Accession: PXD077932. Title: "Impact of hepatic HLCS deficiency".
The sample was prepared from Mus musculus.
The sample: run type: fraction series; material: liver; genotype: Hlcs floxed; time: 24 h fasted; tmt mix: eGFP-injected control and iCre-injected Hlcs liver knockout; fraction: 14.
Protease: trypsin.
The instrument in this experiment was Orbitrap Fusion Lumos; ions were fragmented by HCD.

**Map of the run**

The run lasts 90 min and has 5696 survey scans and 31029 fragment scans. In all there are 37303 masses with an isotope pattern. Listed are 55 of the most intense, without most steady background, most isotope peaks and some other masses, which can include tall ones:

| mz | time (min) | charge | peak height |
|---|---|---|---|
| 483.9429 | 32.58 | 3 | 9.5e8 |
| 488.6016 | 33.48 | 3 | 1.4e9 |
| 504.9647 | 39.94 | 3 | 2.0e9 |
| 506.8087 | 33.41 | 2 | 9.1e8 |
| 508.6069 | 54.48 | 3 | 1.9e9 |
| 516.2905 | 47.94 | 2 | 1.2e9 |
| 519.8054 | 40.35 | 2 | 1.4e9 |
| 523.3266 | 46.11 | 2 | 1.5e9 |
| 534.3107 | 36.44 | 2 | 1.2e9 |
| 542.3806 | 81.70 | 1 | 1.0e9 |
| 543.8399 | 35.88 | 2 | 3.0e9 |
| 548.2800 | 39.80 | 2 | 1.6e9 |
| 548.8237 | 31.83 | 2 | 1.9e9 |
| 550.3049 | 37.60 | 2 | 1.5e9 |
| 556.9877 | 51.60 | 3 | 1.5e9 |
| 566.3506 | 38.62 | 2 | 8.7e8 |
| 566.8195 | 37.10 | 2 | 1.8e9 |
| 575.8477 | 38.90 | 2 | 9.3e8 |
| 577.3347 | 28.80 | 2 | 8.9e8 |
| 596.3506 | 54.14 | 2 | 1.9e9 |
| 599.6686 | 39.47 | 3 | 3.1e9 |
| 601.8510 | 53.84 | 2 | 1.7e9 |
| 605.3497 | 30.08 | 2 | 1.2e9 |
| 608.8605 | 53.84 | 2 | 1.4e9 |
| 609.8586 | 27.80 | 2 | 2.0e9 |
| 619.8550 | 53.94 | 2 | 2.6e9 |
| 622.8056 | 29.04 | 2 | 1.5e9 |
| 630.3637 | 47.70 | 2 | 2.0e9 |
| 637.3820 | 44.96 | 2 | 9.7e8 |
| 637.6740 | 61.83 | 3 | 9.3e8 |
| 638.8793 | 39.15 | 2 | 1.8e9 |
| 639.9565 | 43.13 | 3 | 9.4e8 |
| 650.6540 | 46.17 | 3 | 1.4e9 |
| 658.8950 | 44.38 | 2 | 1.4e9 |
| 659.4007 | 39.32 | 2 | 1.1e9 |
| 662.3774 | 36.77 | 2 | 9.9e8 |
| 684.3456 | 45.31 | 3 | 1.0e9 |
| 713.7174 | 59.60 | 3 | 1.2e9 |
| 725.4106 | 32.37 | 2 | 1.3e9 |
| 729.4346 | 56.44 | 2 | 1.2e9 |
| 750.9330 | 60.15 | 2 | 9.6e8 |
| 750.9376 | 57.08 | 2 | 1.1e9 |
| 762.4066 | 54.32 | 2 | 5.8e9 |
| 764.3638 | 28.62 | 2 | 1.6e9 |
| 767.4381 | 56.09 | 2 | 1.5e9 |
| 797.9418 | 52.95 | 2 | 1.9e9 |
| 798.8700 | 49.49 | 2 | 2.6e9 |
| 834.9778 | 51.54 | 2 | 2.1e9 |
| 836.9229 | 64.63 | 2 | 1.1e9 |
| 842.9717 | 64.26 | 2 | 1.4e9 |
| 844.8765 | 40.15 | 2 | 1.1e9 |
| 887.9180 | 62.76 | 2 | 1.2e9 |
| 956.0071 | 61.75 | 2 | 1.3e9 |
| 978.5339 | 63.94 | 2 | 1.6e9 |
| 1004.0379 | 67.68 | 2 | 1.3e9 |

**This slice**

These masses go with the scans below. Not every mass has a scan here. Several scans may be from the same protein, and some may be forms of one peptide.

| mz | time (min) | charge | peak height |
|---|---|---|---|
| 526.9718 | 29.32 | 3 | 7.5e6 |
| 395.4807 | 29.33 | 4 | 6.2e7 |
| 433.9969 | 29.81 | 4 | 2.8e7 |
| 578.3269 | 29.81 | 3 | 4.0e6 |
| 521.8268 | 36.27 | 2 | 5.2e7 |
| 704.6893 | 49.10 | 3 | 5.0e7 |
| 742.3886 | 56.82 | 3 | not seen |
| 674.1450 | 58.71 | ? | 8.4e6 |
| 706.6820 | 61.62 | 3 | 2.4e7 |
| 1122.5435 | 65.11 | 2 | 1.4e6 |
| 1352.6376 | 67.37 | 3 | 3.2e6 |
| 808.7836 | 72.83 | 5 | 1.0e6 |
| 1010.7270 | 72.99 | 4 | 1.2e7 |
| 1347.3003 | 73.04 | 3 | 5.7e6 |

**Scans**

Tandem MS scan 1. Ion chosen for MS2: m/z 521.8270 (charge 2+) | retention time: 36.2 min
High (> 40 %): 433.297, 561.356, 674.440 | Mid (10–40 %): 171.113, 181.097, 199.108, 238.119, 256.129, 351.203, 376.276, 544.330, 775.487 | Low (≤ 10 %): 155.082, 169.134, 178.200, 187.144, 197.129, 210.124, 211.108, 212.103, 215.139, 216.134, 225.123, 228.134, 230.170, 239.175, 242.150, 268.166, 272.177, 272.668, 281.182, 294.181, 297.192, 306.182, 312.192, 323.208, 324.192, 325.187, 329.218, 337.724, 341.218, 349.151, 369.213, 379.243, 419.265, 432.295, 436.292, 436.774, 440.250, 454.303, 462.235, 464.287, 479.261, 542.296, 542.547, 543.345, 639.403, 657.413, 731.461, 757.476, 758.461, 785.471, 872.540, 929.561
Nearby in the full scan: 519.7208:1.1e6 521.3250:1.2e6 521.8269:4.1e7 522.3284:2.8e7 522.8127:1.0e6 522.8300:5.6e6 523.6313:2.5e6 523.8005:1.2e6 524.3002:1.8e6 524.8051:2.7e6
Interpretation: LGPTLQGK[+229.1629]
Estimated probability: 99%
Other candidates: none in contention
Protein: Glycogen debranching enzyme (Agl, F8VPN4)
Interpreted peaks: internal GP 155.082, b_2 171.113, internal PT-H2O 181.097, internal TL-CO 187.144, internal TL-H2O 197.129, internal PT 199.108, internal TL 215.139, cleaved tag 230.170, internal GPT-H2O 238.119, internal LQ 242.150, internal GPT 256.129, b_3 268.166, internal PTL-H2O 294.181, internal PTL 312.192, y_4++ 337.724, a_4 341.218, b_4-H2O 351.203, b_4 369.213, y_1 376.276, y_5-H2O++ 379.243, y_2 433.297, y_6++ 436.774, internal PTLQ 440.250, b_5-H2O 464.287, y_3-H2O 543.345, y_3-NH3 544.330, y_3 561.356, y_4-NH3 657.413, y_4 674.440, y_5-H2O 757.476, y_5-NH3 758.461, y_5 775.487, y_6 872.540, y_7 929.561

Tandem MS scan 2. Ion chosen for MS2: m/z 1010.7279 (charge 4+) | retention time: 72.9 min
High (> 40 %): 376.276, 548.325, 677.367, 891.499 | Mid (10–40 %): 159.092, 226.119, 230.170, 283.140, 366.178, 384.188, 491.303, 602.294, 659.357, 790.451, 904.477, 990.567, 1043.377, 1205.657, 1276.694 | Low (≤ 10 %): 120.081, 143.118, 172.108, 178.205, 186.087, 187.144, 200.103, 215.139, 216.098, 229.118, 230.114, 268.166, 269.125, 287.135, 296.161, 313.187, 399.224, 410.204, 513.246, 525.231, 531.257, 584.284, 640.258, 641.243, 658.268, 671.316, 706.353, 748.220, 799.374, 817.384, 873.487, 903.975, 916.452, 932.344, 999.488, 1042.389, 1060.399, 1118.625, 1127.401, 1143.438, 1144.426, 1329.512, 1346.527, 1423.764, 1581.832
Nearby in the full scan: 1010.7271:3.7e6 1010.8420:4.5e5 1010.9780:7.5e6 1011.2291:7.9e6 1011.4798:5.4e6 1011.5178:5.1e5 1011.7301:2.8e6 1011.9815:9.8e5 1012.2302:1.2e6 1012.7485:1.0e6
Interpretation: QAIDDDC[+57.0215]NQTGQMTAGLLDWPQGTFASQVTLEGDK[+229.1629]
Estimated probability: 99%
Other candidates: none in contention
Protein: Electron transfer flavoprotein subunit beta (Etfb, Q9DCW4)
Interpreted peaks: immonium F 120.081, immonium W 159.092, a_2 172.108, internal GQ 186.087, internal TL-CO 187.144, b_2 200.103, internal TL 215.139, internal SQ 216.098, internal PQ 226.119, internal ID 229.118, internal QT 230.114, cleaved tag 230.170, internal QTG-H2O 269.125, internal PQG 283.140, internal QTG 287.135, b_3-NH3 296.161, b_3 313.187, y_1 376.276, internal PQGT 384.188, internal GLLD 399.224, b_4-H2O 410.204, y_2 491.303, b_5-H2O 525.231, internal PQGTF 531.257, y_3 548.325, internal PQGTFA 602.294, b_6-H2O 640.258, b_6-NH3 641.243, b_6 658.268, y_4-H2O 659.357, y_4 677.367, y_5 790.451, y_6-H2O 873.487, y_6 891.499, y_15++ 903.975, y_15++ 13C 904.477, b_8 932.344, y_7 990.567, b_9-H2O 1042.389, b_9-NH3 1043.377, b_9 1060.399, y_8 1118.625, b_10-H2O 1143.438, b_10-NH3 1144.426, y_9 1205.657, y_10 1276.694, b_12-NH3 1329.512, b_12 1346.527, y_11 1423.764, y_13 1581.832

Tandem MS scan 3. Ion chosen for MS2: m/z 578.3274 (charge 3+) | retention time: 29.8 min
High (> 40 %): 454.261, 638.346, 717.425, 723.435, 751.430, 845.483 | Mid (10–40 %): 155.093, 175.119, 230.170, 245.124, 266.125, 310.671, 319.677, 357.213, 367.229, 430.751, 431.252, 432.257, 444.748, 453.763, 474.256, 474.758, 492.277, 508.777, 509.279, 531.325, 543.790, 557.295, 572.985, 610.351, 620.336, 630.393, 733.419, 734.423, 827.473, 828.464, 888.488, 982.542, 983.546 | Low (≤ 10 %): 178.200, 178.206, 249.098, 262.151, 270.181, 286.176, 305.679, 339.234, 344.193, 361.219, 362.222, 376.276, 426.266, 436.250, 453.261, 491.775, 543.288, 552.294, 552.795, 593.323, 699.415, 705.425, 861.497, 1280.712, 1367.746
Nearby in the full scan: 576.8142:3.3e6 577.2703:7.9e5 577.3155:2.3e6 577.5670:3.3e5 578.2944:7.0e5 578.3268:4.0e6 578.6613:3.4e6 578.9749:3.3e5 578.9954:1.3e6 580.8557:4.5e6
Interpretation: [+229.1629]-HSPSIHQSVVAVSR
Estimated probability: 99%
Other candidates: none in contention
Protein: Glycogen debranching enzyme (Agl, F8VPN4)
Interpreted peaks: y_1 175.119, cleaved tag 230.170, y_2-NH3 245.124, y_2 262.151, internal HQ 266.125, internal VVA 270.181, internal SVV 286.176, b_4-H2O++ 310.671, b_4++ 319.677, a_1 339.234, y_3-NH3 344.193, internal SVVA 357.213, y_3 361.219, b_1 367.229, a_2 426.266, y_4 432.257, b_2-H2O 436.250, b_6++ 444.748, b_2 454.261, y_9++ 491.775, b_7++ 508.777, y_5 531.325, b_8-H2O++ 543.288, b_8++ 552.294, a_4 610.351, b_4-H2O 620.336, y_6 630.393, b_4 638.346, y_7-H2O 699.415, y_7 717.425, a_5 723.435, b_5-H2O 733.419, b_5 751.430, y_8-H2O 827.473, y_8-NH3 828.464, y_8 845.483, b_6 888.488, y_9 982.542

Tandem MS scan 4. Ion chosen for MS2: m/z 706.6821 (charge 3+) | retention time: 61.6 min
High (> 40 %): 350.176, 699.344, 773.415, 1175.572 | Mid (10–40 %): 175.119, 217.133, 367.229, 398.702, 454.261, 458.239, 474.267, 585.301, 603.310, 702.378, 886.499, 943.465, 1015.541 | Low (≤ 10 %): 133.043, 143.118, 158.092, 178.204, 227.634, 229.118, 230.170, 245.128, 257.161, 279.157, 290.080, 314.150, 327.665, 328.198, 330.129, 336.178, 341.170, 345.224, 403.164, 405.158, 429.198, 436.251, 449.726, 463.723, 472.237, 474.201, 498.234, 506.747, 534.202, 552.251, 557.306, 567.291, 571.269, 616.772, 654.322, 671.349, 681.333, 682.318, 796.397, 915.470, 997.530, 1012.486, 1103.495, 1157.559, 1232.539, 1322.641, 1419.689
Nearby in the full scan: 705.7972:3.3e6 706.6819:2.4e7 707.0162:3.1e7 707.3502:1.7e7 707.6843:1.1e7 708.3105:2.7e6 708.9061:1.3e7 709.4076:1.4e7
Interpretation: [+229.1629]-HSMNPFC[+57.0215]EIAVEEAVR
Estimated probability: 99%
Other candidates: none in contention
Protein: Electron transfer flavoprotein subunit beta (Etfb, Q9DCW4)
Interpreted peaks: immonium C(cam) 133.043, y_1-NH3 158.092, y_1 175.119, internal PF-CO 217.133, b_2++ 227.634, internal VE 229.118, cleaved tag 230.170, internal PF 245.128, y_2-NH3 257.161, internal C[+57.0215]E 290.080, y_3-NH3 328.198, internal EEA 330.129, b_4-H2O++ 341.170, y_3 345.224, b_4++ 350.176, b_1 367.229, b_5++ 398.702, internal C[+57.0215]EI 403.164, internal PFC[+57.0215] 405.158, internal AVEE 429.198, b_2-H2O 436.251, b_2 454.261, b_6-NH3++ 463.723, b_6++ 472.237, internal C[+57.0215]EIA 474.201, y_4 474.267, internal PFC[+57.0215]E 534.202, b_7++ 552.251, a_3 557.306, b_3-H2O 567.291, b_3 585.301, y_5 603.310, b_8++ 616.772, a_4 671.349, b_4-H2O 681.333, b_4-NH3 682.318, b_4 699.344, y_6 702.378, y_7 773.415, b_5 796.397, y_8 886.499, a_6 915.470, b_6 943.465, y_9-H2O 997.530, y_9 1015.541, b_7 1103.495, y_10-H2O 1157.559, y_10 1175.572, b_8 1232.539, y_11 1322.641, y_12 1419.689

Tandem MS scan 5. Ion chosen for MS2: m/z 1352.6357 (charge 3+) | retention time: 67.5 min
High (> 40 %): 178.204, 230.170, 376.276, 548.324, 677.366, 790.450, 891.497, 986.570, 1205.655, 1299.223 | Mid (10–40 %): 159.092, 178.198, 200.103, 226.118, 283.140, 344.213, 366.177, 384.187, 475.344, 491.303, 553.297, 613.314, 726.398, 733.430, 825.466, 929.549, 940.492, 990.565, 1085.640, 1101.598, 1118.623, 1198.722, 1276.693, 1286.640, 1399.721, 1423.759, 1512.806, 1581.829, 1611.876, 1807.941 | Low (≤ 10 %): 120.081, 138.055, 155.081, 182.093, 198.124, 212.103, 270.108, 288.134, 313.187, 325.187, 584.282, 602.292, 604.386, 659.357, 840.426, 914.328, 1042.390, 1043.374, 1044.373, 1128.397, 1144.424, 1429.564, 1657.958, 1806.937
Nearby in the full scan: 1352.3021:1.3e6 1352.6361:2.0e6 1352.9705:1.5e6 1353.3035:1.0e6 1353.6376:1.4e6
Against scan 2, the neutral mass is about 16.00 Da heavier. Shared peaks include scan 2's y_5, y_6, y_7, y_8, y_9, y_10, y_11 and y_13.
Interpretation: QAIDDDC[+57.0215]NQTGQM[+15.9949]TAGLLDWPQGTFASQVTLEGDK[+229.1629]
Estimated probability: 85%
Other candidates: something else (15%)
Protein: Electron transfer flavoprotein subunit beta (Etfb, Q9DCW4)
Interpreted peaks: immonium F 120.081, immonium W 159.092, b_2-H2O 182.093, internal PQ-CO 198.124, b_2 200.103, internal PQ 226.118, cleaved tag 230.170, internal PQG 283.140, b_3 313.187, y_1 376.276, internal PQGT 384.187, y_2 491.303, y_3 548.324, internal PQGTFA 602.292, y_4-H2O 659.357, y_4 677.366, y_5 790.450, y_6 891.497, b_8-H2O 914.328, y_7 990.565, b_9-H2O 1042.390, b_9-NH3 1043.374, b_9-NH3 13C 1044.373, y_8-NH3 1101.598, y_8 1118.623, b_10-NH3 1144.424, y_9 1205.655, y_10 1276.693, y_11 1423.759, b_13-CH4SO 1429.564, y_13 1581.829, y_15 1806.937, y_15 13C 1807.941

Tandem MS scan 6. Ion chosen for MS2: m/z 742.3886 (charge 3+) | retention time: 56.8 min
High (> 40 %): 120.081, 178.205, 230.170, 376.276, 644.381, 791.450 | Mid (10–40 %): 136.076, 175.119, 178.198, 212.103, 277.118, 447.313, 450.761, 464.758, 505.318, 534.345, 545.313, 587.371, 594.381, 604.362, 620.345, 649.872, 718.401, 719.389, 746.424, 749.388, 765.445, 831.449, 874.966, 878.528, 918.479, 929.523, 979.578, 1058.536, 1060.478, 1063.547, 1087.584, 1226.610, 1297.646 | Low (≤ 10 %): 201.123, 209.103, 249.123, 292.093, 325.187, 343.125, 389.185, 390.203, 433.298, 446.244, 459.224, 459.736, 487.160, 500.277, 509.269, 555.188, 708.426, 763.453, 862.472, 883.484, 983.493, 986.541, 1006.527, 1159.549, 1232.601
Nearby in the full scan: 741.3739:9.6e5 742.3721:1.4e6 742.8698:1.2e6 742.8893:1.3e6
Interpretation: [+229.1629]-ESVVFHAYGGSLEDEK[+229.1629]
Estimated probability: 99%
Other candidates: none in contention
Protein: Serine/threonine-protein kinase RIO3 (Riok3, Q9DBU3)
Interpreted peaks: immonium F 120.081, immonium Y 136.076, internal SL 201.123, internal HA 209.103, cleaved tag 230.170, y_1 376.276, b_2 446.244, b_6++ 464.758, b_7++ 500.277, y_2 505.318, b_3 545.313, y_3 620.345, b_4 644.381, y_4 749.388, a_5 763.453, b_5 791.450, y_5 862.472, y_7 1006.527, y_8 1063.547, y_9 1226.610, y_10 1297.646

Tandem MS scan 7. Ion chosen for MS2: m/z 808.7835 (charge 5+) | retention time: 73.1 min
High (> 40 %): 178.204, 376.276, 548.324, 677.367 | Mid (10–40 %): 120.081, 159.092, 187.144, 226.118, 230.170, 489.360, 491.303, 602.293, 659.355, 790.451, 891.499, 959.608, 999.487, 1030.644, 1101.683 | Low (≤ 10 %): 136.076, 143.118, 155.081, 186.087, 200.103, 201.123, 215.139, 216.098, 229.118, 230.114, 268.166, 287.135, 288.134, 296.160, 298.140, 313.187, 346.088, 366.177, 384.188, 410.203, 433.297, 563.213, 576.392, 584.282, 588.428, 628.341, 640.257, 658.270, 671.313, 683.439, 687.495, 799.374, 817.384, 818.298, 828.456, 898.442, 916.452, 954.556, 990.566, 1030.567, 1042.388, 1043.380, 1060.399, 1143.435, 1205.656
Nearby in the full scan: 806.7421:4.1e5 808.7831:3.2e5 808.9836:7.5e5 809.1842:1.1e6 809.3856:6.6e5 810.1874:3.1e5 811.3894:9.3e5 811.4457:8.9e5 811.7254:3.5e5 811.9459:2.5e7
The same neutral mass as scan 2, at another charge and at about the same time. Recurring here: scan 2's y_1, y_2, y_3, y_4, y_5, y_6, y_7 and y_9.
Interpretation: QAIDDDC[+57.0215]NQTGQMTAGLLDWPQGTFASQVTLEGDK[+229.1629]
Estimated probability: 90%
Other candidates: none in contention
Protein: Electron transfer flavoprotein subunit beta (Etfb, Q9DCW4)
Interpreted peaks: immonium F 120.081, immonium W 159.092, internal GQ 186.087, internal TL-CO 187.144, b_2 200.103, internal VT 201.123, internal TL 215.139, internal SQ 216.098, internal PQ 226.118, internal ID 229.118, internal QT 230.114, cleaved tag 230.170, internal QTG 287.135, b_3-NH3 296.160, b_3 313.187, internal DDD 346.088, y_1 376.276, internal PQGT 384.188, b_4-H2O 410.203, y_2 491.303, y_3 548.324, internal PQGTFA 602.293, b_6-H2O 640.257, b_6 658.270, y_4-H2O 659.355, y_4 677.367, y_5 790.451, b_7 818.298, y_6 891.499, y_7 990.566, b_9-H2O 1042.388, b_9-NH3 1043.380, b_9 1060.399, b_10-H2O 1143.435, y_9 1205.656

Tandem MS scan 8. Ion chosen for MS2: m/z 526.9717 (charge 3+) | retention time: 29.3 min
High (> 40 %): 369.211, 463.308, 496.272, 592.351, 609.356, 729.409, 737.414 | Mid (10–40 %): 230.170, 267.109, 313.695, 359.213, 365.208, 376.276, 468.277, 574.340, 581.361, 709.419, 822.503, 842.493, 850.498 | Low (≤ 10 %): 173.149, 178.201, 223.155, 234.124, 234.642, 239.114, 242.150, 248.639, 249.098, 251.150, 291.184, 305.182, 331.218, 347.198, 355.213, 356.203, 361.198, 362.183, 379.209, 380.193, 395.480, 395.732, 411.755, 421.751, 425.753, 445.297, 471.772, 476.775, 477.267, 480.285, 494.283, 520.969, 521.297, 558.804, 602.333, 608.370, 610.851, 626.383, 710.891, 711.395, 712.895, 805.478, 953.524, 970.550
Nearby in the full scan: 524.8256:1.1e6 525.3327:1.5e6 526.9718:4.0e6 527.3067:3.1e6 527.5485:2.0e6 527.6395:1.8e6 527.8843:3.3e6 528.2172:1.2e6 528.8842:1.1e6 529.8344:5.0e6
Interpretation: [+229.1629]-EHIQLHESK[+229.1629]
Estimated probability: 99%
Other candidates: none in contention
Protein: Glycogen debranching enzyme (Agl, F8VPN4)
Interpreted peaks: y_2-H2O++ 223.155, cleaved tag 230.170, internal HE-CO 239.114, internal IQ 242.150, b_2++ 248.639, internal HE-H2O 249.098, internal HI 251.150, internal HE 267.109, b_3++ 305.182, a_1 331.218, y_4-H2O++ 356.203, b_1 359.213, internal LHE-H2O 362.183, y_4++ 365.208, b_4++ 369.211, y_1 376.276, internal HIQ 379.209, internal LHE 380.193, y_5++ 421.751, b_5++ 425.753, y_2-H2O 445.297, y_2 463.308, a_2 468.277, y_6-H2O++ 476.775, y_6-NH3++ 477.267, b_6++ 494.283, b_2 496.272, precursor-H2O+++ 520.969, precursor-NH3+++ 521.297, b_7++ 558.804, y_3-H2O 574.340, a_3 581.361, y_3 592.351, y_8-NH3++ 602.333, b_3 609.356, y_8++ 610.851, a_4 709.419, y_4-H2O 711.395, y_4 729.409, b_4 737.414, a_5 822.503, y_5 842.493, b_5 850.498, y_6-NH3 953.524, y_6 970.550

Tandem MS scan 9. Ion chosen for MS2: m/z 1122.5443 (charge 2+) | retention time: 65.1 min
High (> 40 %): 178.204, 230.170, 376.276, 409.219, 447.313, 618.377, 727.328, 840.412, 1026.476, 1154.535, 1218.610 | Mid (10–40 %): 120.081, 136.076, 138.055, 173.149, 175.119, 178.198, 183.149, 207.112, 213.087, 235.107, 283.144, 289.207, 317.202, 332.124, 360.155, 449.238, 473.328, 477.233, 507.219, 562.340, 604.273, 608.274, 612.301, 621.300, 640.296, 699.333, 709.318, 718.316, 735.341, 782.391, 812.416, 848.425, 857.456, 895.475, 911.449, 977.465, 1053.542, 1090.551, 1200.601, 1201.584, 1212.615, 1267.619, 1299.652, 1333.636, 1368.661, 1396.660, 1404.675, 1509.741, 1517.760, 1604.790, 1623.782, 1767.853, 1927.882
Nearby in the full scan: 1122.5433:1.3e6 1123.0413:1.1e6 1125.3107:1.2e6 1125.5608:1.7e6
Interpretation: [+229.1629]-SC[+57.0215]YSLADQLELNPDFSR
Estimated probability: 99%
Other candidates: none in contention
Protein: Glycogen debranching enzyme (Agl, F8VPN4)
Interpreted peaks: immonium F 120.081, immonium Y 136.076, y_1 175.119, internal FS-CO 207.112, internal PD 213.087, cleaved tag 230.170, internal FS 235.107, a_1 289.207, b_1 317.202, internal PDF 360.155, y_3 409.219, a_2 449.238, b_2 477.233, y_4-NH3 507.219, y_5-NH3 604.273, a_3 612.301, y_5 621.300, b_3 640.296, a_4 699.333, b_4-H2O 709.318, y_6-NH3 718.316, b_4 727.328, y_6 735.341, a_5 812.416, b_5 840.412, y_7 848.425, b_6 911.449, y_8 977.465, b_7 1026.476, y_9 1090.551, b_8 1154.535, y_10-H2O 1200.601, y_10-NH3 1201.584, y_10 1218.610, b_9 1267.619, y_11 1333.636, a_10 1368.661, b_10 1396.660, y_12 1404.675, b_11 1509.741, y_13 1517.760, y_14 1604.790, b_12 1623.782, y_15 1767.853, y_16 1927.882

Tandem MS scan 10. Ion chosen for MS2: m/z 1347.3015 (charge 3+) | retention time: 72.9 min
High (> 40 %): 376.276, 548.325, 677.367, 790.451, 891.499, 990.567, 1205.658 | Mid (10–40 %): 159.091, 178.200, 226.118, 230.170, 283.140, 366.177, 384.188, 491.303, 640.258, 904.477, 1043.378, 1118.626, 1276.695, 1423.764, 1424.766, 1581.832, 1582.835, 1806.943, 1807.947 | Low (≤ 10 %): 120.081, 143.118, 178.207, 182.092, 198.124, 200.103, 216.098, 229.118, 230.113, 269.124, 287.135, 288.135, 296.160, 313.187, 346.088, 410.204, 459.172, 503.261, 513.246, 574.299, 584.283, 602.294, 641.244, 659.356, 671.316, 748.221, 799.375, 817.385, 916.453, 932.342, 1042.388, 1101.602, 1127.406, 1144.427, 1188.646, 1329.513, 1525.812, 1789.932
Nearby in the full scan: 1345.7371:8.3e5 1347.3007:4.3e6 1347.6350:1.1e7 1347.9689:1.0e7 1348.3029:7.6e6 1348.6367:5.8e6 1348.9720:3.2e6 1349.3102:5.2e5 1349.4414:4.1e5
The same neutral mass as scan 2, at another charge and at about the same time. Shared peaks include scan 2's y_5, y_6, y_7, y_8, y_9, y_10, y_11 and y_13.
Interpretation: QAIDDDC[+57.0215]NQTGQMTAGLLDWPQGTFASQVTLEGDK[+229.1629]
Estimated probability: 90%
Other candidates: none in contention
Protein: Electron transfer flavoprotein subunit beta (Etfb, Q9DCW4)
Interpreted peaks: immonium F 120.081, immonium W 159.091, b_2-H2O 182.092, internal PQ-CO 198.124, b_2 200.103, internal SQ 216.098, internal PQ 226.118, internal ID 229.118, internal QT 230.113, cleaved tag 230.170, internal QTG-H2O 269.124, internal PQG 283.140, internal QTG 287.135, b_3-NH3 296.160, b_3 313.187, internal DDD 346.088, y_1 376.276, internal PQGT 384.188, b_4-H2O 410.204, internal IDDD 459.172, y_2 491.303, y_3 548.325, internal PQGTFA 602.294, b_6-H2O 640.258, b_6-NH3 641.244, y_4-H2O 659.356, y_4 677.367, y_5 790.451, y_6 891.499, b_8 932.342, y_7 990.567, b_9-H2O 1042.388, b_9-NH3 1043.378, y_8-NH3 1101.602, y_8 1118.626, b_10-NH3 1144.427, y_9 1205.658, y_10 1276.695, b_12-NH3 1329.513, y_11 1423.764, y_11 13C 1424.766, y_13 1581.832, y_13 13C 1582.835, y_15-NH3 1789.932, y_15 1806.943, y_15 13C 1807.947

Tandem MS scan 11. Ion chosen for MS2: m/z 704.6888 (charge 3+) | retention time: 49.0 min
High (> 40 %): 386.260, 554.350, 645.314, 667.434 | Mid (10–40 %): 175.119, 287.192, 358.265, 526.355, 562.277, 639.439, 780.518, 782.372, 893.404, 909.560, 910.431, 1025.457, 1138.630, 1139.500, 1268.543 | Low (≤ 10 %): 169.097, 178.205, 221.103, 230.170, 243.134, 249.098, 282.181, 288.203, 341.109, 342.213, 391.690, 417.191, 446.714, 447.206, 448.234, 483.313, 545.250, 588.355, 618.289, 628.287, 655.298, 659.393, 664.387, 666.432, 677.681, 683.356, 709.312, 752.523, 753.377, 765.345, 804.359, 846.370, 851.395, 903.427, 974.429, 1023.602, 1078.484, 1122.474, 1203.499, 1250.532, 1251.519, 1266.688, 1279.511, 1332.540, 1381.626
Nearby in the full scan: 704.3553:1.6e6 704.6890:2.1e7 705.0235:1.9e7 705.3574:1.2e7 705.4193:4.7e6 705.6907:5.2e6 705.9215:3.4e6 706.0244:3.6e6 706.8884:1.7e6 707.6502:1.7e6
Interpretation: [+229.1629]-GVPALIENDQHM[+15.9949]NC[+57.0215]IR
Estimated probability: 99%
Other candidates: none in contention
Protein: Glycogen debranching enzyme (Agl, F8VPN4)
Interpreted peaks: internal PA 169.097, y_1 175.119, cleaved tag 230.170, internal IE 243.134, internal PAL 282.181, b_1 287.192, y_2 288.203, a_2 358.265, b_2 386.260, y_3 448.234, b_3 483.313, a_4 526.355, y_4-NH3 545.250, b_4 554.350, y_4 562.277, a_5 639.439, y_5-CH4SO 645.314, b_5 667.434, precursor-CH4SO+++ 683.356, y_5 709.312, a_6 752.523, b_6 780.518, y_6-CH4SO 782.372, y_6 846.370, b_7 909.560, y_7-CH4SO 910.431, y_7 974.429, b_8 1023.602, y_8-CH4SO 1025.457, b_9 1138.630, y_9-CH4SO 1139.500, y_9 1203.499, b_10 1266.688, y_10-CH4SO 1268.543, y_10 1332.540, y_11-CH4SO 1381.626

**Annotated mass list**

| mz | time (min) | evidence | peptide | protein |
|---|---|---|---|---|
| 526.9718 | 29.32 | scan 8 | [+229.1629]-EHIQLHESK[+229.1629] | Agl |
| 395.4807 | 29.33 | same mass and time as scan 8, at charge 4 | [+229.1629]-EHIQLHESK[+229.1629] | Agl |
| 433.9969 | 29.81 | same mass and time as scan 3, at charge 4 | [+229.1629]-HSPSIHQSVVAVSR | Agl |
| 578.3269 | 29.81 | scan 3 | [+229.1629]-HSPSIHQSVVAVSR | Agl |
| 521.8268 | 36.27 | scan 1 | LGPTLQGK[+229.1629] | Agl |
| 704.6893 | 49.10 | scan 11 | [+229.1629]-GVPALIENDQHM[+15.9949]NC[+57.0215]IR | Agl |
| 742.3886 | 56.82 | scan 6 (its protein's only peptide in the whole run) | [+229.1629]-ESVVFHAYGGSLEDEK[+229.1629] | Riok3 (rests on one peptide) |
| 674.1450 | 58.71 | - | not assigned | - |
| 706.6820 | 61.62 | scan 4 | [+229.1629]-HSMNPFC[+57.0215]EIAVEEAVR | Etfb |
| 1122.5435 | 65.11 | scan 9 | [+229.1629]-SC[+57.0215]YSLADQLELNPDFSR | Agl |
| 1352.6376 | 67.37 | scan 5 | QAIDDDC[+57.0215]NQTGQM[+15.9949]TAGLLDWPQGTFASQVTLEGDK[+229.1629] | Etfb |
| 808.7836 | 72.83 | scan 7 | QAIDDDC[+57.0215]NQTGQMTAGLLDWPQGTFASQVTLEGDK[+229.1629] | Etfb |
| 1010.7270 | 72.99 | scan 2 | QAIDDDC[+57.0215]NQTGQMTAGLLDWPQGTFASQVTLEGDK[+229.1629] | Etfb |
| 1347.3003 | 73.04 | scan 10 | QAIDDDC[+57.0215]NQTGQMTAGLLDWPQGTFASQVTLEGDK[+229.1629] | Etfb |

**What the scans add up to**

- Scans 1, 3, 8, 9 and 11: 5 peptides of Glycogen debranching enzyme (Agl, F8VPN4). These scans cover residues 35-42, 171-187, 270-285, 735-748 and 808-816 of its 1532 residues.
- Scans 2, 4, 5, 7 and 10: 2 peptides of Electron transfer flavoprotein subunit beta (Etfb, Q9DCW4). These scans cover residues 36-51 and 125-159 of its 255 residues.